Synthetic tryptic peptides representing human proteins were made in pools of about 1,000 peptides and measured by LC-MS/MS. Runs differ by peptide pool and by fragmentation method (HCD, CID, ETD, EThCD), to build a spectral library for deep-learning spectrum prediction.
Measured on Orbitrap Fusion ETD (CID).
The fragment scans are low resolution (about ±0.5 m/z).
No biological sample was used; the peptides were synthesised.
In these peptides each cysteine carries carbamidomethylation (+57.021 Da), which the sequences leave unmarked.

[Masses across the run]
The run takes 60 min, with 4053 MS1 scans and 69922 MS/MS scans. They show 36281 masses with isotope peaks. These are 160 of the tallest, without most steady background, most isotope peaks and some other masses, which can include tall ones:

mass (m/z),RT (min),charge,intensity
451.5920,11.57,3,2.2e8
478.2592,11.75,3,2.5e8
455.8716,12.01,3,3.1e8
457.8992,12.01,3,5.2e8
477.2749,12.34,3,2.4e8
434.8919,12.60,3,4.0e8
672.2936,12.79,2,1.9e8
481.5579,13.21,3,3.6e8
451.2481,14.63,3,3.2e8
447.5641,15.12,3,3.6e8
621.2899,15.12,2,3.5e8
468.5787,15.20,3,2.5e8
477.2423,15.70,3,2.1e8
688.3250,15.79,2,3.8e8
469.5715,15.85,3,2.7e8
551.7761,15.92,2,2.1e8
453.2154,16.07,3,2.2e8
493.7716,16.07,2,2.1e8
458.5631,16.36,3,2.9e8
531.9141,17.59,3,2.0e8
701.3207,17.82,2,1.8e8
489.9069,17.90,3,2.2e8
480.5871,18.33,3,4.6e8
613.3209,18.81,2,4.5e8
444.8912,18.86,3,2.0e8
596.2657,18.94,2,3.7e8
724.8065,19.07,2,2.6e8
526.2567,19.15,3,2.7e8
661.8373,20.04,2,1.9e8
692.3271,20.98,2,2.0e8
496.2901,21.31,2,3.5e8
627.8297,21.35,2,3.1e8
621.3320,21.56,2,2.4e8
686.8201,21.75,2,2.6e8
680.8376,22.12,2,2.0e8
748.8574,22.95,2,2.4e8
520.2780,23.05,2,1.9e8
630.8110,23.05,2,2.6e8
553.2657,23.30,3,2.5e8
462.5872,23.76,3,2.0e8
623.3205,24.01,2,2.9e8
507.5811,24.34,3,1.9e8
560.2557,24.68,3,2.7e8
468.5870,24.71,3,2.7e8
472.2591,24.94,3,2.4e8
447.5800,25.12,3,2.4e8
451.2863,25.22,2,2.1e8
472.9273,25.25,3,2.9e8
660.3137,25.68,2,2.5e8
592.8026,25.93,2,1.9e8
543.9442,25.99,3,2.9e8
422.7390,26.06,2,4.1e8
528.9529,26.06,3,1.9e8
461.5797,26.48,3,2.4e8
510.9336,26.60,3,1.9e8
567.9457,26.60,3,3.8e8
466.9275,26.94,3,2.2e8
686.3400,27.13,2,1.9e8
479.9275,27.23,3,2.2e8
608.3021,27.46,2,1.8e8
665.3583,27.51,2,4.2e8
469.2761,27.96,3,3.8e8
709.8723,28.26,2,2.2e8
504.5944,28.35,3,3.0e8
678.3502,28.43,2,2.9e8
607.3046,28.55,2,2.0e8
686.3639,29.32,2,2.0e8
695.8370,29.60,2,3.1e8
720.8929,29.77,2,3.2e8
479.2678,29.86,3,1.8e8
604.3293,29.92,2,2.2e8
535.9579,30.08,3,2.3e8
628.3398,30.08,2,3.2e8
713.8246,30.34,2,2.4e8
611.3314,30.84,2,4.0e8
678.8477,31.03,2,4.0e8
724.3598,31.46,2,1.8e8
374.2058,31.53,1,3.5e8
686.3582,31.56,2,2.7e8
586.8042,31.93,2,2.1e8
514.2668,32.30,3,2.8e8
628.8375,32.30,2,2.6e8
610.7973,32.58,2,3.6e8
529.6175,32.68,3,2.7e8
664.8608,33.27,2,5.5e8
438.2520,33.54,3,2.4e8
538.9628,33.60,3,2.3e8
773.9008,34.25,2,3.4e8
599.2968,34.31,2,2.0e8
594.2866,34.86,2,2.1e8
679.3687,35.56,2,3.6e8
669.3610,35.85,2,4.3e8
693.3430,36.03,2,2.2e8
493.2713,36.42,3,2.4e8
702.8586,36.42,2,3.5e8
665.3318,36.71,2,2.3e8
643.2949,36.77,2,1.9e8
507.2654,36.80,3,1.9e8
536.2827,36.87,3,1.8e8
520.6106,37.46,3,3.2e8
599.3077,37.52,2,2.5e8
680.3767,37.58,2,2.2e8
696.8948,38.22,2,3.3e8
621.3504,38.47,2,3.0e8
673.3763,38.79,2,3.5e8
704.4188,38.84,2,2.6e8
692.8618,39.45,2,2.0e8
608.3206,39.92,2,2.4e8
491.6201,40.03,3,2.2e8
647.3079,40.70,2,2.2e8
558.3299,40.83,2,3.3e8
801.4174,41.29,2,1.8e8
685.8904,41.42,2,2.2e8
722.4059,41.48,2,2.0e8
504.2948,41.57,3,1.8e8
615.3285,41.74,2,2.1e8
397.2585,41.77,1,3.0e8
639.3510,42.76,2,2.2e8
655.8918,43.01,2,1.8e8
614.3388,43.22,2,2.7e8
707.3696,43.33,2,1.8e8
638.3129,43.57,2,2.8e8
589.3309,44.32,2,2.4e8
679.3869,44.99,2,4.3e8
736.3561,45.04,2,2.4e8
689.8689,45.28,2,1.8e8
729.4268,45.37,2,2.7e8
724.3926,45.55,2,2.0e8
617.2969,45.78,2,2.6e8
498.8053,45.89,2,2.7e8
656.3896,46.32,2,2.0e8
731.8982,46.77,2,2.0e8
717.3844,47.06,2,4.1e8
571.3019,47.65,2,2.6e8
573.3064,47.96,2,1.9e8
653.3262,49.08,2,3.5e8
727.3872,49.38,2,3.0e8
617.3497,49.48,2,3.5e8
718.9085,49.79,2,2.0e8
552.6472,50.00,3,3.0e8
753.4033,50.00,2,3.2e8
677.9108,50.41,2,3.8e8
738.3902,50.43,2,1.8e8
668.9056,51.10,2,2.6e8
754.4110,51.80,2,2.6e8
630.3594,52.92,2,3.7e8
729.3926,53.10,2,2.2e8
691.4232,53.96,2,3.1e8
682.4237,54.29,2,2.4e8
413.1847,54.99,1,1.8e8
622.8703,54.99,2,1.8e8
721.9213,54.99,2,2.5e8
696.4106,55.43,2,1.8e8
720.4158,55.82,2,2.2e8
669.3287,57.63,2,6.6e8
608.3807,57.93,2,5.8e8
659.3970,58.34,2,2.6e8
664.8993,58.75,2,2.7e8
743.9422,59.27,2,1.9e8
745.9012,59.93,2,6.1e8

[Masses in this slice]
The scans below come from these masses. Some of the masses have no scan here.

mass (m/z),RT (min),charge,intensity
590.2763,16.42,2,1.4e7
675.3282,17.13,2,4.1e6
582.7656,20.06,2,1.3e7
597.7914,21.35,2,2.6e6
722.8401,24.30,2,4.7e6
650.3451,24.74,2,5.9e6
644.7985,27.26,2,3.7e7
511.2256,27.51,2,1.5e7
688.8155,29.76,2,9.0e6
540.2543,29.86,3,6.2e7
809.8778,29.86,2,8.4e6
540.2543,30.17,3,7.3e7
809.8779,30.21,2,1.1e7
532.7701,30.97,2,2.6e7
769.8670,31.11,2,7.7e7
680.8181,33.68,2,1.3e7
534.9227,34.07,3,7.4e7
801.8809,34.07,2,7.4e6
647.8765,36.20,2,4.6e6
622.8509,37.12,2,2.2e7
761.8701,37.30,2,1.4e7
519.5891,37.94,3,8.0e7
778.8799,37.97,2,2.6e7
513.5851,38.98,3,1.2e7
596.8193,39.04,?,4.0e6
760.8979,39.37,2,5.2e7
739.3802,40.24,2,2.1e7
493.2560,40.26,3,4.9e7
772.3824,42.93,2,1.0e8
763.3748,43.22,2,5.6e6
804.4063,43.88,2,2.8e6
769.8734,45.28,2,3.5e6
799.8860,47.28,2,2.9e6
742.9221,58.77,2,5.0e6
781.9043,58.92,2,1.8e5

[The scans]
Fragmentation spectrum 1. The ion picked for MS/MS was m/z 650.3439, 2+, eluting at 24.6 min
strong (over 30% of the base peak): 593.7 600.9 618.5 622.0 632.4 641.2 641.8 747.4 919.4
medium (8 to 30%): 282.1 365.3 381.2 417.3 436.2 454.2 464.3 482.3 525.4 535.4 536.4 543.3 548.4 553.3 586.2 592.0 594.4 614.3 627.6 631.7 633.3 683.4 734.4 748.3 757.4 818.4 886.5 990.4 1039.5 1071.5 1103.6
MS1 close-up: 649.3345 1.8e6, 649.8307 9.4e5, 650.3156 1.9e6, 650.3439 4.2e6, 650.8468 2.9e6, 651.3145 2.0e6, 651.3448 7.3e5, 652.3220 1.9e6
Shortlist:
- VPLATAPM(+15.99)AEQR (confidence 0.99)
Assigned peaks:
ion	m/z
a3	282.1
y6-H2O++	365.3
b4	381.2
a5	454.2
b5-H2O	464.3
b5	482.3
b6-H2O	535.4
b6	553.3
y11++	600.9
b7-H2O	632.4
p-H2O++	641.2
y6	747.4
y6 M+1	748.3
y7	818.4
y8	919.4
y9	990.4
y10	1103.6

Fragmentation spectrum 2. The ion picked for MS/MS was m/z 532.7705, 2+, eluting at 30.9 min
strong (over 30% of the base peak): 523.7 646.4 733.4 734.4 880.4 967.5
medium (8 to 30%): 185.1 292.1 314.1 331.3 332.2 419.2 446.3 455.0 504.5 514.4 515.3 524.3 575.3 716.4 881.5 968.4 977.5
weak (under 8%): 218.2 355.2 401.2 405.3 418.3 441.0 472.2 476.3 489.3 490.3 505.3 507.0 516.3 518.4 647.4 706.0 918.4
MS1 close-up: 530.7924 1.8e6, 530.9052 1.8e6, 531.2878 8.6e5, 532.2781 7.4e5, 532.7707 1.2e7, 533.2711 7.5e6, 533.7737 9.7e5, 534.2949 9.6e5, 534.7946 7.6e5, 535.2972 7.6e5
Shortlist:
- PSFSAEDIAK (confidence 0.99)
Assigned peaks:
ion	m/z
b2	185.1
y2	218.2
b3-H2O	314.1
y3	331.3
b3	332.2
b4-H2O	401.2
b4	419.2
y8++	441.0
y4	446.3
b5-H2O	472.2
p-H2O++	523.7
y5	575.3
y6	646.4
y6 M+1	647.4
y7-NH3 or b7-H2O	716.4
y7	733.4
y8	880.4
y8 M+1	881.5
b9	918.4
y9	967.5
y9 M+1	968.4

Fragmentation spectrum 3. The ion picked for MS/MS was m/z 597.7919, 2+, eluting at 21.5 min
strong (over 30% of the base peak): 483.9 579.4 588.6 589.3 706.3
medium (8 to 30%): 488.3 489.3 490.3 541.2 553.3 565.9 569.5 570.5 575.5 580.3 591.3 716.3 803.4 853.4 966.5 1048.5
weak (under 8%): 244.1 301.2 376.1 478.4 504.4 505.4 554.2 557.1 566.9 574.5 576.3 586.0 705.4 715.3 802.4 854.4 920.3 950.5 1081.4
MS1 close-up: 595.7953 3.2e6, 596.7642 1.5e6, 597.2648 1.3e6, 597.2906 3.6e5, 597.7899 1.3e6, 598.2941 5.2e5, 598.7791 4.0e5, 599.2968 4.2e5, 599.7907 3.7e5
Shortlist:
- IDIM(+15.99)DTSQQK (confidence 0.99)
Assigned peaks:
ion	m/z
y8++	483.9
b4	489.3
y4	490.3
y9++	541.2
p-H2O++	588.6
y5	591.3
b6	705.4
y6	706.3
y7	853.4
y7 M+1	854.4
b8	920.3
y8	966.5
b9	1048.5
y9	1081.4

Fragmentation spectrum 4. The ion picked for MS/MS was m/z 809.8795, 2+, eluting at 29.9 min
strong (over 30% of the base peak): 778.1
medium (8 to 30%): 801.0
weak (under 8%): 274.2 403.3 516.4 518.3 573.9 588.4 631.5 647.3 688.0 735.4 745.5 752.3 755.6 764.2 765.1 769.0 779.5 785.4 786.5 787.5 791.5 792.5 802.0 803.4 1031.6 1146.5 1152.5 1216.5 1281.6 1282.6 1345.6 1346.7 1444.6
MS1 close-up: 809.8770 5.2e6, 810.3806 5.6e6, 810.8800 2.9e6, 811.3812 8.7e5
Shortlist:
- M(+15.99)PLDDLDREDEVR (confidence 0.99)
Assigned peaks:
ion	m/z
y2	274.2
y3	403.3
y8++	516.4
y4	518.3
y9++	573.9
y5	647.3
y11++	688.0
y6-H2O	785.4
p-H2O++	801.0
y9	1146.5
b10	1216.5
b11	1345.6
b11 M+1	1346.7
b12	1444.6

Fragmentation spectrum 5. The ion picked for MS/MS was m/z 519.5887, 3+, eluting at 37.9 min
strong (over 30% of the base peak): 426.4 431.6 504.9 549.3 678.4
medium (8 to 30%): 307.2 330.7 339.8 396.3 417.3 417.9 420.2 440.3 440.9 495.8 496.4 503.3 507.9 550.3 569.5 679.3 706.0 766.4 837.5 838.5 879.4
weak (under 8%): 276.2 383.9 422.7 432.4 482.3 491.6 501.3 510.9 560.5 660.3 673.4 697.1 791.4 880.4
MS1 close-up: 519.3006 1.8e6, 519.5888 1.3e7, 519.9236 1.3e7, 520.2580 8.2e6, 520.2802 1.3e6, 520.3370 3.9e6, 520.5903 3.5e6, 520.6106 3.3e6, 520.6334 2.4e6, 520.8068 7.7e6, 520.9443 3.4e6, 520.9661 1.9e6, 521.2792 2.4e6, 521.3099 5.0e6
Shortlist:
- FKGFNDGLEELCK (confidence 0.99)
Assigned peaks:
ion	m/z
b2	276.2
y2	307.2
y5++	339.8
b7++	383.9
y6++	396.3
y3	420.2
b8++	440.3
y8++	482.3
b9-H2O++	495.8
b9++	504.9
y4	549.3
y4 M+1	550.3
b10++	569.5
y5-H2O	660.3
y5	678.4
y5 M+1	679.3
b12++	706.0
b7	766.4
y6	791.4
b8	879.4
b8 M+1	880.4

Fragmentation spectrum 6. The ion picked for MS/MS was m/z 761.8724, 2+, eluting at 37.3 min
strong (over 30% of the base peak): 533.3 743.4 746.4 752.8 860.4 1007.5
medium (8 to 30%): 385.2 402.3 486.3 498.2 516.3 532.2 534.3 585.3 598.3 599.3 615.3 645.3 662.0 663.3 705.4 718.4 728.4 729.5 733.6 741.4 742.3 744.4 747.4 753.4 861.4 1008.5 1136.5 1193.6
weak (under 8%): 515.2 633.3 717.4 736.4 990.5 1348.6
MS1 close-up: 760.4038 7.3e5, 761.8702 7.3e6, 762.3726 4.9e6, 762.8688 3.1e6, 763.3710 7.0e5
Shortlist:
- LSEGEFTPEMQVR (confidence 0.99)
Assigned peaks:
ion	m/z
y3-NH3	385.2
y3	402.3
b5-H2O	498.2
y4-H2O	515.2
b5	516.3
y4	533.3
y4 M+1	534.3
b6-H2O or y5-NH3	645.3
y11++	662.0
b6	663.3
y12++	705.4
a7	736.4
y6-H2O	741.4
y6-NH3	742.3
b7-H2O	746.4
b7-H2O M+1	747.4
p-H2O++	752.8
y7	860.4
b8	861.4
y8	1007.5
y8 M+1	1008.5
y9	1136.5
y10	1193.6
b12	1348.6

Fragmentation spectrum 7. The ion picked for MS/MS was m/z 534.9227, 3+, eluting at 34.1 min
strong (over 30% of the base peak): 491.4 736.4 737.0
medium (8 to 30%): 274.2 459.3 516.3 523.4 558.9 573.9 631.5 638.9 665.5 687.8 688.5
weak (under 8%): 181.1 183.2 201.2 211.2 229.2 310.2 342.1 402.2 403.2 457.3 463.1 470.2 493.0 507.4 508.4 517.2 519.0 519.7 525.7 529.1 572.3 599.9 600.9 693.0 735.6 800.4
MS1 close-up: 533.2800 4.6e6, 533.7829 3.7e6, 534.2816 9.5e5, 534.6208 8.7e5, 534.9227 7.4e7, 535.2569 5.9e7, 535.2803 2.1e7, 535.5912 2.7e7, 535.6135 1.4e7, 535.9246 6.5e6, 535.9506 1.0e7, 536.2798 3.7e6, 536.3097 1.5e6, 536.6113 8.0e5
Relative to scan 4, the neutral mass is about 16.00 Da lighter. Shared peaks include scan 4's y2, y3, y8++, y9++ and y11++.
Shortlist:
- MPLDDLDREDEVR (confidence 0.99)
Assigned peaks:
ion	m/z
a2	201.2
y2	274.2
b3	342.1
y6++	402.2
y3	403.2
y11+++ or y7++	459.3
y12+++	491.4
y8++	516.3
b5	572.3
y9++	573.9
b10++	600.9
y10++	631.5
b11++	665.5
y11++	687.8
y12++	736.4
b7	800.4

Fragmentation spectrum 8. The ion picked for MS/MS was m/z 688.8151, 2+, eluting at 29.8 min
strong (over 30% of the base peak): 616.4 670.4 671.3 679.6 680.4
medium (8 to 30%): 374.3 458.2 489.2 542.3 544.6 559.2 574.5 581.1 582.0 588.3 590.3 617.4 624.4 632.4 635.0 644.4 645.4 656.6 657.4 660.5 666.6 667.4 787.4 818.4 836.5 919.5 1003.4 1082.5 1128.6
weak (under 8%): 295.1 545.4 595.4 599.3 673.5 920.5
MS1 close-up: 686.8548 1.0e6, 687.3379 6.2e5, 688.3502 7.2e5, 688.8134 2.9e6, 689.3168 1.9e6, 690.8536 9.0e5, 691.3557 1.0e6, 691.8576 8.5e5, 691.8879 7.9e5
Shortlist:
- M(+15.99)FYTEVTDAQR (confidence 0.99)
Assigned peaks:
ion	m/z
b2	295.1
y3	374.3
b3	458.2
y4	489.2
b4	559.2
y5	590.3
p-H2O++	679.6
b6	787.4
y7	818.4
y8	919.5
y8 M+1	920.5
b8	1003.4
y9	1082.5

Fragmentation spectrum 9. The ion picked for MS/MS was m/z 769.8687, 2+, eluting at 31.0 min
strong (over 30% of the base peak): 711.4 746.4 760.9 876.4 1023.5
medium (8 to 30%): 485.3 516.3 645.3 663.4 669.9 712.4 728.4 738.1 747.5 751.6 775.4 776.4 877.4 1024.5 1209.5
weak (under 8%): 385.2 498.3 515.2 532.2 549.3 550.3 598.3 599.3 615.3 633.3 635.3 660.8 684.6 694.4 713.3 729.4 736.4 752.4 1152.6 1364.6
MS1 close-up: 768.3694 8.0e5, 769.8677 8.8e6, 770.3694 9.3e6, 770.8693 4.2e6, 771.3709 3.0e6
Against scan 6, this peptide measures about 15.99 Da heavier. Shared peaks include scan 6's b5 and b6. Shifted by that mass: scan 6's b12 to 1364.6, y4 to 549.3, y7 to 876.4, y8 to 1023.5, y9 to 1152.6.
Shortlist:
- LSEGEFTPEM(+15.99)QVR (confidence 0.99)
Assigned peaks:
ion	m/z
y3-NH3	385.2
b5-H2O	498.3
b5	516.3
y4-NH3	532.2
y4	549.3
a6	635.3
b6-H2O	645.3
b6	663.4
y11++	669.9
a7	736.4
b7-H2O	746.4
b7-H2O M+1	747.5
p-H2O++	760.9
y6	775.4
y6 M+1	776.4
y7	876.4
y7 M+1	877.4
y8	1023.5
y8 M+1	1024.5
y9	1152.6
y10	1209.5
b12	1364.6

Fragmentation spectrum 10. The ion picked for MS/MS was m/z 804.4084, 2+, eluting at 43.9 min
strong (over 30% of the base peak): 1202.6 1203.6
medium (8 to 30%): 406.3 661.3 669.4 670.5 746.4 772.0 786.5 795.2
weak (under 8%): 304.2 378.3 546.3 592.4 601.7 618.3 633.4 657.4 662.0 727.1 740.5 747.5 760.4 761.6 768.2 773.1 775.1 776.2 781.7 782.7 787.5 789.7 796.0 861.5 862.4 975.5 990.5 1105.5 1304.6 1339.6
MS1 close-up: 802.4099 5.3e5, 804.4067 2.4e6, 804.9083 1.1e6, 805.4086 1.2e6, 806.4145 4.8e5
Shortlist:
- (+42.01)-LIHPDEDISLEER (confidence 0.85)
- another sequence or form (confidence 0.15)
Assigned peaks:
ion	m/z
y2	304.2
a3	378.3
b3	406.3
y4	546.3
y10++	601.7
b5	618.3
y5	633.4
y11-H2O++	661.3
y11++	670.5
y12++	727.1
y6	746.4
p-H2O++	795.2
y7	861.5
b7	862.4
b8	975.5
y8	990.5
y9	1105.5
y10	1202.6
y10 M+1	1203.6
b11	1304.6
y11	1339.6

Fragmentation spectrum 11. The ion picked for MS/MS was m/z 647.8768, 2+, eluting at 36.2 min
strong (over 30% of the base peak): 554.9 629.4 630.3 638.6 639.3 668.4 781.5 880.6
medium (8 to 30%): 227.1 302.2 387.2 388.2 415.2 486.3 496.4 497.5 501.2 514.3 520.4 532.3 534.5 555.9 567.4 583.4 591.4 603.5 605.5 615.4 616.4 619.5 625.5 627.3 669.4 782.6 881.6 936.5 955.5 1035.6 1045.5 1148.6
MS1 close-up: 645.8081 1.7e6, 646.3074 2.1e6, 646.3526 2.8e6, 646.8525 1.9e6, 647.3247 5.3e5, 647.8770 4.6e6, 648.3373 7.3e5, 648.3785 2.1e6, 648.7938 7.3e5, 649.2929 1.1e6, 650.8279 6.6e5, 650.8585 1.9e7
Shortlist:
- GEDIVITAHVLK (confidence 0.99)
Assigned peaks:
ion	m/z
b3	302.2
a4	387.2
b4	415.2
a5	486.3
y4	496.4
b5	514.3
y10++	554.9
y5	567.4
y11++	619.5
b6	627.3
p-H2O++	638.6
y6	668.4
y6 M+1	669.4
y7	781.5
y7 M+1	782.6
y8	880.6
y8 M+1	881.6
b9	936.5
b10	1035.6
b11	1148.6

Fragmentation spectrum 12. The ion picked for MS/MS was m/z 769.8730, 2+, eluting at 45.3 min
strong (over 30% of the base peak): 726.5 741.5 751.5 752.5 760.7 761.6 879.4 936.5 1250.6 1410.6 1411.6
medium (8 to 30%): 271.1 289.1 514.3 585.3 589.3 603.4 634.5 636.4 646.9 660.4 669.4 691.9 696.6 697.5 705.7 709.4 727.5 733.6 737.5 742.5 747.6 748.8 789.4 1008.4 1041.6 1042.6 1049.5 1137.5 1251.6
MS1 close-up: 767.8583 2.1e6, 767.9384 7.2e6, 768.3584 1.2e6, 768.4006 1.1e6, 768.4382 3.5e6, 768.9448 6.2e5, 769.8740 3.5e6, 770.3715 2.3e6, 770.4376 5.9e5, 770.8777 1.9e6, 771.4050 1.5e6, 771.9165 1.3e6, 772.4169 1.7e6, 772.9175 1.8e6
Shortlist: unidentified

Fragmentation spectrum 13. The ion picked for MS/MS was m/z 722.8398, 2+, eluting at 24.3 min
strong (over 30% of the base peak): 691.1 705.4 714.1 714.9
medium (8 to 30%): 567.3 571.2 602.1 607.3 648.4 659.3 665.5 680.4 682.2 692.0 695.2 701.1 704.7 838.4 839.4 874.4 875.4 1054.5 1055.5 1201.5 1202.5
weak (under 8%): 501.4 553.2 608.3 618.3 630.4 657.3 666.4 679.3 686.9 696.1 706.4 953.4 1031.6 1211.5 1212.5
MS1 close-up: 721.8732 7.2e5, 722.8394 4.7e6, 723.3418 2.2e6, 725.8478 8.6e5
Shortlist:
- DKFTDSAIAM(+15.99)N(+0.98)SK (confidence 0.95)
Assigned peaks:
ion	m/z
y5	567.3
b5	607.3
b5 M+1	608.3
y12++	665.5
y6	680.4
p-H2O++	714.1
y8	838.4
y8 M+1	839.4
y9	953.4
y10	1054.5
y11	1201.5
y11 M+1	1202.5
b11	1211.5
b11 M+1	1212.5

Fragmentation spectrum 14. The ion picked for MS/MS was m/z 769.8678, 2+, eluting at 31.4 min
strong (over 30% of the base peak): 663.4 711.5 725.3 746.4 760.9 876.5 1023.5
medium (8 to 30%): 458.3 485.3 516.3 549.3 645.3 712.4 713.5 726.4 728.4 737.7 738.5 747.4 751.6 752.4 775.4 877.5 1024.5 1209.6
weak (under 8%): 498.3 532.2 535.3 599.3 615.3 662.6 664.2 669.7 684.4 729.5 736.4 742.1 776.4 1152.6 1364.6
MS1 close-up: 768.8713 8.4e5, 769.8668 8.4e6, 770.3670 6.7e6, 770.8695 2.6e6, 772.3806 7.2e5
Same precursor as scan 9 and at about the same time. Shared peaks include that scan's b12, y4, y6, y7, y8, y9, y10 and y11++.
Shortlist:
- LSEGEFTPEM(+15.99)QVR (confidence 0.99)
Assigned peaks:
ion	m/z
b5-H2O	498.3
b5	516.3
y4-NH3	532.2
y4	549.3
b6-H2O	645.3
b6	663.4
b6 M+1	664.2
y11++	669.7
a7	736.4
b7-H2O	746.4
b7-H2O M+1	747.4
p-H2O++	760.9
y6	775.4
y6 M+1	776.4
y7	876.5
y7 M+1	877.5
y8	1023.5
y8 M+1	1024.5
y9	1152.6
y10	1209.6
b12	1364.6

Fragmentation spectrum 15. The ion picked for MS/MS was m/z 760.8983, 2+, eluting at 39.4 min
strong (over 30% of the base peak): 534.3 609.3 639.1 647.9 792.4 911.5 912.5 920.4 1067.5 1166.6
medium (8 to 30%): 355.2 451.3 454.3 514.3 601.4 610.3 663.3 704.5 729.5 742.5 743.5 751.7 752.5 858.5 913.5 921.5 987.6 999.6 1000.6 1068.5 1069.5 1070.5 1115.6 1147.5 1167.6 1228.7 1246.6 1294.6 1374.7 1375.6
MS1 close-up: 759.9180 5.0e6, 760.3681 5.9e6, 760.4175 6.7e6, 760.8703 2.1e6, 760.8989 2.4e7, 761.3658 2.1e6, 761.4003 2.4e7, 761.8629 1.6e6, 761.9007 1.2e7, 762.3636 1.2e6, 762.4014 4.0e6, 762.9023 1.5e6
Shortlist:
- LLQVFQEECVQK (confidence 0.99)
Assigned peaks:
ion	m/z
b3	355.2
b4	454.3
y4	534.3
b5	601.4
y10++	647.9
y5	663.3
y11++	704.5
b6	729.5
p-H2O++	751.7
y6	792.4
b7	858.5
y7	920.4
y7 M+1	921.5
b8	987.6
y8	1067.5
y8 M+1	1068.5
b9	1147.5
y9	1166.6
y9 M+1	1167.6
b10-H2O	1228.7
b10	1246.6
y10	1294.6
b11	1374.7
b11 M+1	1375.6

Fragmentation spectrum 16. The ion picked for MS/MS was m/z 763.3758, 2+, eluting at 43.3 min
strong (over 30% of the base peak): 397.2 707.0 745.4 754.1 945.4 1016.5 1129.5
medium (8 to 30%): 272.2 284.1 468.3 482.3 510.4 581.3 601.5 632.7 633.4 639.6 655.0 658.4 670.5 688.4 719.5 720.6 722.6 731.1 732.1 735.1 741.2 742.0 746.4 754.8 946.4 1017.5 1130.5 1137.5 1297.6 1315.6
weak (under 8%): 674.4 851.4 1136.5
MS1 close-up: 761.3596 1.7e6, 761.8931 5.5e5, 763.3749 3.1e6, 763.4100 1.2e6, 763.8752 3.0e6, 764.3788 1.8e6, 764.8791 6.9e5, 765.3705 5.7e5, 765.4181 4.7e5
Shortlist:
- IPWIAPECVED(-18.01)SK (confidence 0.40)
- IPWIAPECVEDS(-18.01)K (confidence 0.25)
- IPWIAPECVE(-18.01)DSK (confidence 0.20)
- another sequence or form (confidence 0.15)
Assigned peaks, assuming the first:
ion	m/z
b3	397.2
a4	482.3
b4	510.4
b5	581.3
y11++	658.4
y12++	707.0
p-H2O++	754.1
y8	945.4
y8 M+1	946.4
y9	1016.5
y9 M+1	1017.5
y10	1129.5
y10 M+1	1130.5
y11-H2O	1297.6
y11	1315.6

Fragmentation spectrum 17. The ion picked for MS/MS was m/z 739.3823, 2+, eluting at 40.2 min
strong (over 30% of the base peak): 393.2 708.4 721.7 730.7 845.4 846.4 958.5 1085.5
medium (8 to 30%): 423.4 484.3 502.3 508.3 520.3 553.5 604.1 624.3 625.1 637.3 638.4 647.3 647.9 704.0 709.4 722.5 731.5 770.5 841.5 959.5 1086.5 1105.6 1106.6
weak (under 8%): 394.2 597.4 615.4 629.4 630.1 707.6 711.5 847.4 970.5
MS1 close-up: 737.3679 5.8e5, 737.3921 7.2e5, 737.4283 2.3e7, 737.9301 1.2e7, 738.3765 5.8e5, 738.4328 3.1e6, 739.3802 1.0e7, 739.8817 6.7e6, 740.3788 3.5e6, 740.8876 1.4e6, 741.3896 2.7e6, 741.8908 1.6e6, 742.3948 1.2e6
Shortlist:
- ALSTFIHAEDFAR (confidence 0.99)
Assigned peaks:
ion	m/z
y3	393.2
y3 M+1	394.2
y7++	423.4
b5-H2O	502.3
y4	508.3
b5	520.3
y9++	553.5
y10++	604.1
b6-H2O	615.4
y5	637.3
y11++	647.3
y12++	704.0
y6	708.4
y6 M+1	709.4
p-H2O++	730.7
b7	770.5
b8	841.5
y7	845.4
y7 M+1	846.4
y8	958.5
y8 M+1	959.5
b9	970.5
b10	1085.5
b10 M+1	1086.5
y9	1105.6
y9 M+1	1106.6

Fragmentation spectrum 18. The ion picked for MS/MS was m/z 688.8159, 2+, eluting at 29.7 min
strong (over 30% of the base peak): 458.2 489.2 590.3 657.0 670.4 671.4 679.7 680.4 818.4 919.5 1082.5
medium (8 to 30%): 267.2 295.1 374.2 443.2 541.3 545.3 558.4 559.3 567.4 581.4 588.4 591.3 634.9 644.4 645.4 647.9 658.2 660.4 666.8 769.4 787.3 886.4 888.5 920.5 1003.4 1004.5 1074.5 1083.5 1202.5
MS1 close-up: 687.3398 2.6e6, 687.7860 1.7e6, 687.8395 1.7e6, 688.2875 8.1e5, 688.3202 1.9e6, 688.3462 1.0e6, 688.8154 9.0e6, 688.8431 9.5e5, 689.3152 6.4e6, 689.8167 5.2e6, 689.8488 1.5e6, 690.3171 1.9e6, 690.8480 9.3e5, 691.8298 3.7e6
Same precursor as scan 8 and at about the same time. The peaks in common include scan 8's b6, b8, y3, y4, y5, y7, y8 and y9.
Shortlist:
- M(+15.99)FYTEVTDAQR (confidence 0.99)
Assigned peaks:
ion	m/z
a2	267.2
b2	295.1
y3	374.2
b3	458.2
y4	489.2
b4-H2O	541.3
b4	559.3
y5	590.3
y5 M+1	591.3
p-H2O++	679.7
b6-H2O	769.4
b6	787.3
y7	818.4
b7	888.5
y8	919.5
y8 M+1	920.5
b8	1003.4
b8 M+1	1004.5
b9	1074.5
y9	1082.5
y9 M+1	1083.5
b10	1202.5

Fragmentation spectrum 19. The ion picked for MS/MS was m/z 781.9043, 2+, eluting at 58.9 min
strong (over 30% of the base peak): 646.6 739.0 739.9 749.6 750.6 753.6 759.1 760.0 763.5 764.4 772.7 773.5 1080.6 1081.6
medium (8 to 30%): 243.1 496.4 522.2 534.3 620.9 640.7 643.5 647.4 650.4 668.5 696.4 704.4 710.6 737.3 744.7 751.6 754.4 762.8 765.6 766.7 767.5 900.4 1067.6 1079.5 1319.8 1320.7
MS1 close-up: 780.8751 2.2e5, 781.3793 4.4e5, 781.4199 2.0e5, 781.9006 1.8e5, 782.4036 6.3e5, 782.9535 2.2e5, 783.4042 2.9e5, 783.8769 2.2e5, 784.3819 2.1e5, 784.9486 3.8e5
Compared with scan 15, the neutral mass is about 42.01 Da heavier. Recurring here: scan 15's y4, y8 and y11++. Shifted by that mass: scan 15's b4 to 496.4, b5 to 643.5, b7 to 900.4.
Shortlist:
- (+42.01)-LLQVFQEECVQK (confidence 0.80)
- another sequence or form (confidence 0.20)
Assigned peaks:
ion	m/z
b4	496.4
y4	534.3
b5	643.5
y11++	704.4
p-H2O++	772.7
b7	900.4
y8	1067.6

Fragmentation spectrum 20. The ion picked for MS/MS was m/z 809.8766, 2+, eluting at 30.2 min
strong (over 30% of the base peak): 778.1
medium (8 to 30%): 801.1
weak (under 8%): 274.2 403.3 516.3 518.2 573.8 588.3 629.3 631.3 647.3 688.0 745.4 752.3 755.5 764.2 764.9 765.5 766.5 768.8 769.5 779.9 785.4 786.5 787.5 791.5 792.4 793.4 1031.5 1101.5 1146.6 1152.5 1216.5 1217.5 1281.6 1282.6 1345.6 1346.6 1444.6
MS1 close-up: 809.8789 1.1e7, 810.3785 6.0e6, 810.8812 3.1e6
The same precursor as scan 4 and at about the same time. Shared peaks include scan 4's y2, y3, y4, y5, y8++, y9, y9++ and y11++.
Shortlist:
- M(+15.99)PLDDLDREDEVR (confidence 0.99)
Assigned peaks:
ion	m/z
y2	274.2
y3	403.3
y8++	516.3
y4	518.2
y9++	573.8
y5	647.3
y11++	688.0
y6-H2O	785.4
p-H2O++	801.1
y8	1031.5
b9	1101.5
y9	1146.6
b10	1216.5
b10 M+1	1217.5
b11	1345.6
b11 M+1	1346.6
b12	1444.6

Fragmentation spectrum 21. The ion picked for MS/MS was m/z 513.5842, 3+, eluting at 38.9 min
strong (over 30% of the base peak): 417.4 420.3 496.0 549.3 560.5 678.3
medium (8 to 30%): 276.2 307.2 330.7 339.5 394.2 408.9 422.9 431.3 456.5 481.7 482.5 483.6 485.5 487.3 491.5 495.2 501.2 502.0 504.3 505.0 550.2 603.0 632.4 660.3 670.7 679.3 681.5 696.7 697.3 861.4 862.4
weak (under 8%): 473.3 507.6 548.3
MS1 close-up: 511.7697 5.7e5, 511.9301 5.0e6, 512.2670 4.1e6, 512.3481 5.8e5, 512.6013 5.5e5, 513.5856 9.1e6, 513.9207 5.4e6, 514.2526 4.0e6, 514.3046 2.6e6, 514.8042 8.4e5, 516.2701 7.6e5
Against scan 5, this peptide measures about 18.01 Da lighter. Recurring here: that scan's b2, y2, y3, y4 and y5. Shifted by that mass, divided by the ion's charge: that scan's b8 to 861.4, b8++ to 431.3, b9++ to 496.0, b10++ to 560.5, y8++ to 473.3.
Shortlist:
- FKGFND(-18.01)GLEELCK (confidence 0.80)
- another sequence or form (confidence 0.20)
Assigned peaks:
ion	m/z
b2	276.2
y2	307.2
y3	420.3
b8++	431.3
y8++	473.3
b9++	496.0
p-H2O+++	507.6
y4	549.3
y4 M+1	550.2
b10++	560.5
y11++	632.4
y5-H2O	660.3
y5	678.3
y5 M+1	679.3
y12++ or b12++	696.7
b8	861.4
b8 M+1	862.4

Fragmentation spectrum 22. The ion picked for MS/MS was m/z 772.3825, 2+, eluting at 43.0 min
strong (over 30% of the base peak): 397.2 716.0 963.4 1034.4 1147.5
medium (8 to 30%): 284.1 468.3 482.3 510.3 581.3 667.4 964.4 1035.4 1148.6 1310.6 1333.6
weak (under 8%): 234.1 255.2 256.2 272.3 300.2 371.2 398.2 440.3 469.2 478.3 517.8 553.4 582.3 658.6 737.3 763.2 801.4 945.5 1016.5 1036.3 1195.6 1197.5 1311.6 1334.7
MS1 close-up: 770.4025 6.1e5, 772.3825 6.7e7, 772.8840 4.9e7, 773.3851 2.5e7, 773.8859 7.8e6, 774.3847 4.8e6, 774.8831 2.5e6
Shortlist:
- IPWIAPECVEDSK (confidence 0.99)
Assigned peaks:
ion	m/z
y2	234.1
b3	397.2
b3 M+1	398.2
y4	478.3
a4 or y8++	482.3
b4	510.3
y9++	517.8
a5	553.4
b5	581.3
b5 M+1	582.3
y11++	667.4
y12++	716.0
y6	737.3
y8-H2O	945.5
y8	963.4
y8 M+1	964.4
y9-H2O	1016.5
y9	1034.4
y9 M+1	1035.4
y10	1147.5
y10 M+1	1148.6
b10	1195.6
b11	1310.6
b11 M+1	1311.6
y11	1333.6
y11 M+1	1334.7

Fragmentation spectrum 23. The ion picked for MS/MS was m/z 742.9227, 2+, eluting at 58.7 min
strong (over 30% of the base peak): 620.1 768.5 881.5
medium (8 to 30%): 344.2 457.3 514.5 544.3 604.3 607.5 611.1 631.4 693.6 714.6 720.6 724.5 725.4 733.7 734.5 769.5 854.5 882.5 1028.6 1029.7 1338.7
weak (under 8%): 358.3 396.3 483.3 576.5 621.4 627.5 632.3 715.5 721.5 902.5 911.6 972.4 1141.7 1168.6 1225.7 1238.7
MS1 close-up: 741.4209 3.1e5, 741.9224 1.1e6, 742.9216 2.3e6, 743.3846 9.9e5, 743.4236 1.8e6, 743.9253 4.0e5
Shortlist:
- (+42.01)-GFPLFLHSNLGLK (confidence 0.90)
Assigned peaks:
ion	m/z
b3	344.2
b4	457.3
y5	544.3
b5	604.3
y11-H2O++	611.1
y11++	620.1
y6	631.4
y6 M+1	632.3
y12++	693.6
p-H2O++	733.7
y7	768.5
y7 M+1	769.5
b7	854.5
y8	881.5
y8 M+1	882.5
y9	1028.6
y9 M+1	1029.7
y10	1141.7
b10	1168.6
b11	1225.7
y11	1238.7
b12	1338.7

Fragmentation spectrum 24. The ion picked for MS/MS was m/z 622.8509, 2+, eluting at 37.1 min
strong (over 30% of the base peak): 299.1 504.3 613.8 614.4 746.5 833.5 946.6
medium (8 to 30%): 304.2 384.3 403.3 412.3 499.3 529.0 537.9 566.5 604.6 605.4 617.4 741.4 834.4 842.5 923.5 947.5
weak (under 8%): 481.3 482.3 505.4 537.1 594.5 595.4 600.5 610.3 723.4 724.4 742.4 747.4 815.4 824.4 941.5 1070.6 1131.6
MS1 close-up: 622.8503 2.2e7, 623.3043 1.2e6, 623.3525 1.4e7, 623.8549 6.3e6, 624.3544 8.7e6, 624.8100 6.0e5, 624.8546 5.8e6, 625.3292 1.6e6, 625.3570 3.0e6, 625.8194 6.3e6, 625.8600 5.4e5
Shortlist:
- LGQLSELTVER (confidence 0.99)
Assigned peaks:
ion	m/z
b3	299.1
y2	304.2
a4	384.3
y3	403.3
b4	412.3
b5-H2O	481.3
b5-NH3	482.3
b5	499.3
y4	504.3
y4 M+1	505.4
y9-H2O++	529.0
y9++	537.9
y10++	566.5
b6-H2O	610.3
p-H2O++	613.8
y5	617.4
b7-H2O	723.4
b7	741.4
b7 M+1	742.4
y6	746.5
y6 M+1	747.4
y7-H2O	815.4
b8-H2O	824.4
y7	833.5
y7 M+1	834.4
b8	842.5
b9-H2O	923.5
b9	941.5
y8	946.6
y8 M+1	947.5
b10	1070.6
y10	1131.6

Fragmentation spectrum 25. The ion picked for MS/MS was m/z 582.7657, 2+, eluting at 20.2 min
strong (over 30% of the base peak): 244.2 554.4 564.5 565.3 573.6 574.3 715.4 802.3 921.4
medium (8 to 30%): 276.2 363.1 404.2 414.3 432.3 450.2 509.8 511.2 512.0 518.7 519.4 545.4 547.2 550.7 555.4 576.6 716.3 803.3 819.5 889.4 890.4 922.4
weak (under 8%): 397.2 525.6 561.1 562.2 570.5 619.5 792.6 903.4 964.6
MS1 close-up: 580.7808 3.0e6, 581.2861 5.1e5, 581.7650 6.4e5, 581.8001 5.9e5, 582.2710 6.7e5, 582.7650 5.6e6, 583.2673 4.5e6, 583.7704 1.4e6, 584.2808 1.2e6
Shortlist:
- AGFSSPDGSDPK (confidence 0.99)
Assigned peaks:
ion	m/z
y2	244.2
b3	276.2
b4	363.1
b5-H2O	432.3
b5	450.2
y10++	518.7
b6	547.2
p-H2O++	573.6
y7	715.4
y7 M+1	716.3
y8	802.3
y8 M+1	803.3
y9	889.4
y9 M+1	890.4
b10-H2O	903.4
b10	921.4
b10 M+1	922.4

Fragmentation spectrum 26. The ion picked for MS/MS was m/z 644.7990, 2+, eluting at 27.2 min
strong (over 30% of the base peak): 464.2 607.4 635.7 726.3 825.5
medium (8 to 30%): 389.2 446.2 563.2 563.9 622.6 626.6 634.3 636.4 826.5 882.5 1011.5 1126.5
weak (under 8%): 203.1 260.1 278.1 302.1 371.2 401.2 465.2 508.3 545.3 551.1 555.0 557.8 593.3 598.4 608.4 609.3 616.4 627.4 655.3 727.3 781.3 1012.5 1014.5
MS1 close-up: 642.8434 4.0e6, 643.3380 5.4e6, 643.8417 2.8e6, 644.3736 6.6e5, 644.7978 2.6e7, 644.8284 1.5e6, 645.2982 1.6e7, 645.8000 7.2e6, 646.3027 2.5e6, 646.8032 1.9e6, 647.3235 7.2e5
Shortlist:
- LEHQFAVGEDSG (confidence 0.99)
Assigned peaks:
ion	m/z
y3-H2O	260.1
y3	278.1
y4-H2O	389.2
y5-H2O	446.2
y5	464.2
y5 M+1	465.2
b4	508.3
y6-H2O	545.3
y6	563.2
b10++	563.9
b11++	607.4
y7-H2O	616.4
y7	634.3
p-H2O++	635.7
b5	655.3
b6	726.3
b6 M+1	727.3
y8	781.3
b7	825.5
b7 M+1	826.5
b8	882.5
b9	1011.5
b9 M+1	1012.5
b10	1126.5

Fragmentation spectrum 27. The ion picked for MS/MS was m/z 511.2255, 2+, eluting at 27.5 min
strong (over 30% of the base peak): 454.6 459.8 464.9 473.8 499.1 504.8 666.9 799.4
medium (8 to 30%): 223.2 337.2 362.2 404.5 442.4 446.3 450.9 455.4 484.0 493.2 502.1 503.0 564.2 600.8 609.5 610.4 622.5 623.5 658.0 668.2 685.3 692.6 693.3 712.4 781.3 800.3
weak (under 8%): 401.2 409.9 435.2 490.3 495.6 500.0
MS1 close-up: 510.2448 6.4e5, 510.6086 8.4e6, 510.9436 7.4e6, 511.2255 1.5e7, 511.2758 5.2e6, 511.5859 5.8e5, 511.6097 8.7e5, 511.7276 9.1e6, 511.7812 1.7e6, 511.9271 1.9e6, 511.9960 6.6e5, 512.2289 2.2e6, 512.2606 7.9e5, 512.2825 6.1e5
Shortlist:
- AQHPDYSFG (confidence 0.95)
Assigned peaks:
ion	m/z
y2	223.2
b3	337.2
b8++	473.8
p-H2O++	502.1
y6	685.3
b6	712.4
b7-H2O	781.3
b7	799.4
b7 M+1	800.3

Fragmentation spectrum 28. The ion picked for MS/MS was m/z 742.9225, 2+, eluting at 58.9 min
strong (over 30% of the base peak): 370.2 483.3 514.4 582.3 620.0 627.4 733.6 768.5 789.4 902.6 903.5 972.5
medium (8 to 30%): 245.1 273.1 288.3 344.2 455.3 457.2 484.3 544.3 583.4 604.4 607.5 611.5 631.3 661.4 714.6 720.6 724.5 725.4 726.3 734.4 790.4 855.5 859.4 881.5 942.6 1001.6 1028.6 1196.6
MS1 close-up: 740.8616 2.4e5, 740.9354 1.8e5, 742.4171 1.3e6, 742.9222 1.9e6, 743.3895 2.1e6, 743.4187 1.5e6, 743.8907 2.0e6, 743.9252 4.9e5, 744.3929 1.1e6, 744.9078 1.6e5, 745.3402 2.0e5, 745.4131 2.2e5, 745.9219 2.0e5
The same precursor as scan 23 and at about the same time. Shared peaks include that scan's b4, b5, y5, y6, y7, y8, y9 and y11++.
Shortlist:
- (+42.01)-GFPLFLHSNLGLK (confidence 0.80)
- another sequence or form (confidence 0.20)
Assigned peaks:
ion	m/z
b3	344.2
b4	457.2
y5	544.3
b5	604.4
y11++	620.0
y6	631.3
p-H2O++	733.6
y7	768.5
y8	881.5
y9	1028.6

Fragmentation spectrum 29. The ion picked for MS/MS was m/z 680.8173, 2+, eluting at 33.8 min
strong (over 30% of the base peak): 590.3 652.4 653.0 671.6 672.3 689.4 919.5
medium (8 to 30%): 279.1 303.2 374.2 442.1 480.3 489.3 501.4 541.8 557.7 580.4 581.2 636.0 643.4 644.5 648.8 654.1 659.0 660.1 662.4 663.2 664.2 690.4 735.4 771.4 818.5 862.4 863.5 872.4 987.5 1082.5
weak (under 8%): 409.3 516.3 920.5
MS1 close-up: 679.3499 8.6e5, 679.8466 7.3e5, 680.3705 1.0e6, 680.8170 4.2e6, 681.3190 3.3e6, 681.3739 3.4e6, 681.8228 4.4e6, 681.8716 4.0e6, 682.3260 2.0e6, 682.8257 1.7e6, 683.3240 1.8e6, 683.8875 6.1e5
Compared with scan 8, this peptide measures about 16.00 Da lighter. Shared peaks include that scan's y3, y4, y5, y7, y8 and y9. Moved by the same mass: scan 8's b2 to 279.1, b3 to 442.1, b6 to 771.4, b8 to 987.5.
Shortlist:
- MFYTEVTDAQR (confidence 0.99)
Assigned peaks:
ion	m/z
b2	279.1
y2	303.2
y3	374.2
b3	442.1
y4	489.3
y9++	541.8
y5	590.3
p-H2O++	671.6
y6	689.4
y6 M+1	690.4
b6	771.4
y7	818.5
b7	872.4
y8	919.5
y8 M+1	920.5
b8	987.5
y9	1082.5

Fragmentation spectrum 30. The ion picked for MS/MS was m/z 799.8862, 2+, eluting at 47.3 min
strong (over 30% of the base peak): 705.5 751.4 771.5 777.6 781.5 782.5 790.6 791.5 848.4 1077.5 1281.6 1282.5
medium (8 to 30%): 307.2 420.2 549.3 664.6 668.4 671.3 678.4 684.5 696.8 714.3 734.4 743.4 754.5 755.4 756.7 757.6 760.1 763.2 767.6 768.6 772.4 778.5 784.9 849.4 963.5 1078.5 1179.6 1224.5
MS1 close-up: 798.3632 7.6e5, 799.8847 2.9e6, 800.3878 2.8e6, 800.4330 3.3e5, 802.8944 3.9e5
Against scan 5, the neutral mass is about 42.01 Da heavier. The peaks in common include scan 5's y2, y3, y4 and y5.
Shortlist:
- (+42.01)-FKGFNDGLEELCK (confidence 0.90)
Assigned peaks:
ion	m/z
y2	307.2
y3	420.2
y4	549.3
y5	678.4
y12++	705.5
b6	751.4
p-H2O++	790.6
y7	848.4
y7 M+1	849.4
y8	963.5
y9	1077.5
y9 M+1	1078.5
b10	1179.6
y10	1224.5
y11	1281.6
y11 M+1	1282.5

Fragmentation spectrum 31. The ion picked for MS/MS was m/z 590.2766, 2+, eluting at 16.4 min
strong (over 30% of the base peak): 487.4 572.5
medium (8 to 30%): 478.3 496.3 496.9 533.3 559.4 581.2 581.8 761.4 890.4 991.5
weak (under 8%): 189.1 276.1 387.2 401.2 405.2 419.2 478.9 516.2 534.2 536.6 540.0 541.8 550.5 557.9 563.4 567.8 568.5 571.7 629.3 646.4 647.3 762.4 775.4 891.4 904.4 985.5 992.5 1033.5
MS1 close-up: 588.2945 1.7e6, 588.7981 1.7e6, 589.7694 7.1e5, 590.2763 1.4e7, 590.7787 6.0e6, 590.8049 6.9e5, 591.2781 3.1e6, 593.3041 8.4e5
Shortlist:
- TSTEDIQEEK (confidence 0.99)
Assigned peaks:
ion	m/z
b2	189.1
y2	276.1
y3-H2O	387.2
b4-H2O	401.2
y3	405.2
b4	419.2
y8-H2O++	487.4
y8++	496.3
y4	533.3
b5	534.2
y9++	540.0
p-H2O++	581.2
y5	646.4
b6	647.3
y6	761.4
y6 M+1	762.4
b7	775.4
y7	890.4
y7 M+1	891.4
b8	904.4
y8	991.5
y8 M+1	992.5
b9	1033.5

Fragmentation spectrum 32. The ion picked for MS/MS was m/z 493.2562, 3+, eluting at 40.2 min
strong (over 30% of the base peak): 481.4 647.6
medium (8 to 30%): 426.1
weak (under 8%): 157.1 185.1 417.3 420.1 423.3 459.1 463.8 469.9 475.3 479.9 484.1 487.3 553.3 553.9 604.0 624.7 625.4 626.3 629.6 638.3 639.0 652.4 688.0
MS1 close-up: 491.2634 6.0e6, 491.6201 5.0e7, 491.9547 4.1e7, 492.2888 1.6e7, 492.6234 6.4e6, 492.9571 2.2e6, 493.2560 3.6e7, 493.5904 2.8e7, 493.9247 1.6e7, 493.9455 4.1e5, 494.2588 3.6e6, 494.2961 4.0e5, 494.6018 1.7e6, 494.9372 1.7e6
The same neutral mass as scan 17, at another charge and at about the same time. Shared peaks include scan 17's y9++, y10++ and y11++.
Shortlist:
- ALSTFIHAEDFAR (confidence 0.99)
Assigned peaks:
ion	m/z
b2	185.1
y11-H2O+++	426.1
y8++	479.9
p-H2O+++	487.3
y9++	553.3
y10++	604.0
y11-H2O++	638.3
y11++	647.6

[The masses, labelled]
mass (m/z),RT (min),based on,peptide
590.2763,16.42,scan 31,TSTEDIQEEK
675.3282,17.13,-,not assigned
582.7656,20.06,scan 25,AGFSSPDGSDPK
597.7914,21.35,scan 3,IDIM(+15.99)DTSQQK
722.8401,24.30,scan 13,DKFTDSAIAM(+15.99)N(+0.98)SK
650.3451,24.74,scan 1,VPLATAPM(+15.99)AEQR
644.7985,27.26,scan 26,LEHQFAVGEDSG
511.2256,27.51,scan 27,AQHPDYSFG
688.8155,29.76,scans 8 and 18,M(+15.99)FYTEVTDAQR
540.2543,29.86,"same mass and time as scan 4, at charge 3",M(+15.99)PLDDLDREDEVR
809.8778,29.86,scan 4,M(+15.99)PLDDLDREDEVR
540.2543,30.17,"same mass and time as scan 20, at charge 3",M(+15.99)PLDDLDREDEVR
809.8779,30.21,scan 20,M(+15.99)PLDDLDREDEVR
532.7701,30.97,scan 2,PSFSAEDIAK
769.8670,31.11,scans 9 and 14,LSEGEFTPEM(+15.99)QVR
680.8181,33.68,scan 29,MFYTEVTDAQR
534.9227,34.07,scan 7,MPLDDLDREDEVR
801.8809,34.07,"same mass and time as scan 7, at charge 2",MPLDDLDREDEVR
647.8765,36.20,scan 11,GEDIVITAHVLK
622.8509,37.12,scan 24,LGQLSELTVER
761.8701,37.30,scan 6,LSEGEFTPEMQVR
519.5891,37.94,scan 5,FKGFNDGLEELCK
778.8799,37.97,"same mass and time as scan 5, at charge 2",FKGFNDGLEELCK
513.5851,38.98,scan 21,FKGFND(-18.01)GLEELCK (uncertain)
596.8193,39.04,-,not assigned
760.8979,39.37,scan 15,LLQVFQEECVQK
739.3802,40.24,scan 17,ALSTFIHAEDFAR
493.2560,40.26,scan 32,ALSTFIHAEDFAR
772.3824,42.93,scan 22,IPWIAPECVEDSK
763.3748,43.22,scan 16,IPWIAPECVED(-18.01)SK (site uncertain)
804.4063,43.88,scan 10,(+42.01)-LIHPDEDISLEER
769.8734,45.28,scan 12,not assigned
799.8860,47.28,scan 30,(+42.01)-FKGFNDGLEELCK
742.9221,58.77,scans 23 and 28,(+42.01)-GFPLFLHSNLGLK
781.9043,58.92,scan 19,(+42.01)-LLQVFQEECVQK (uncertain)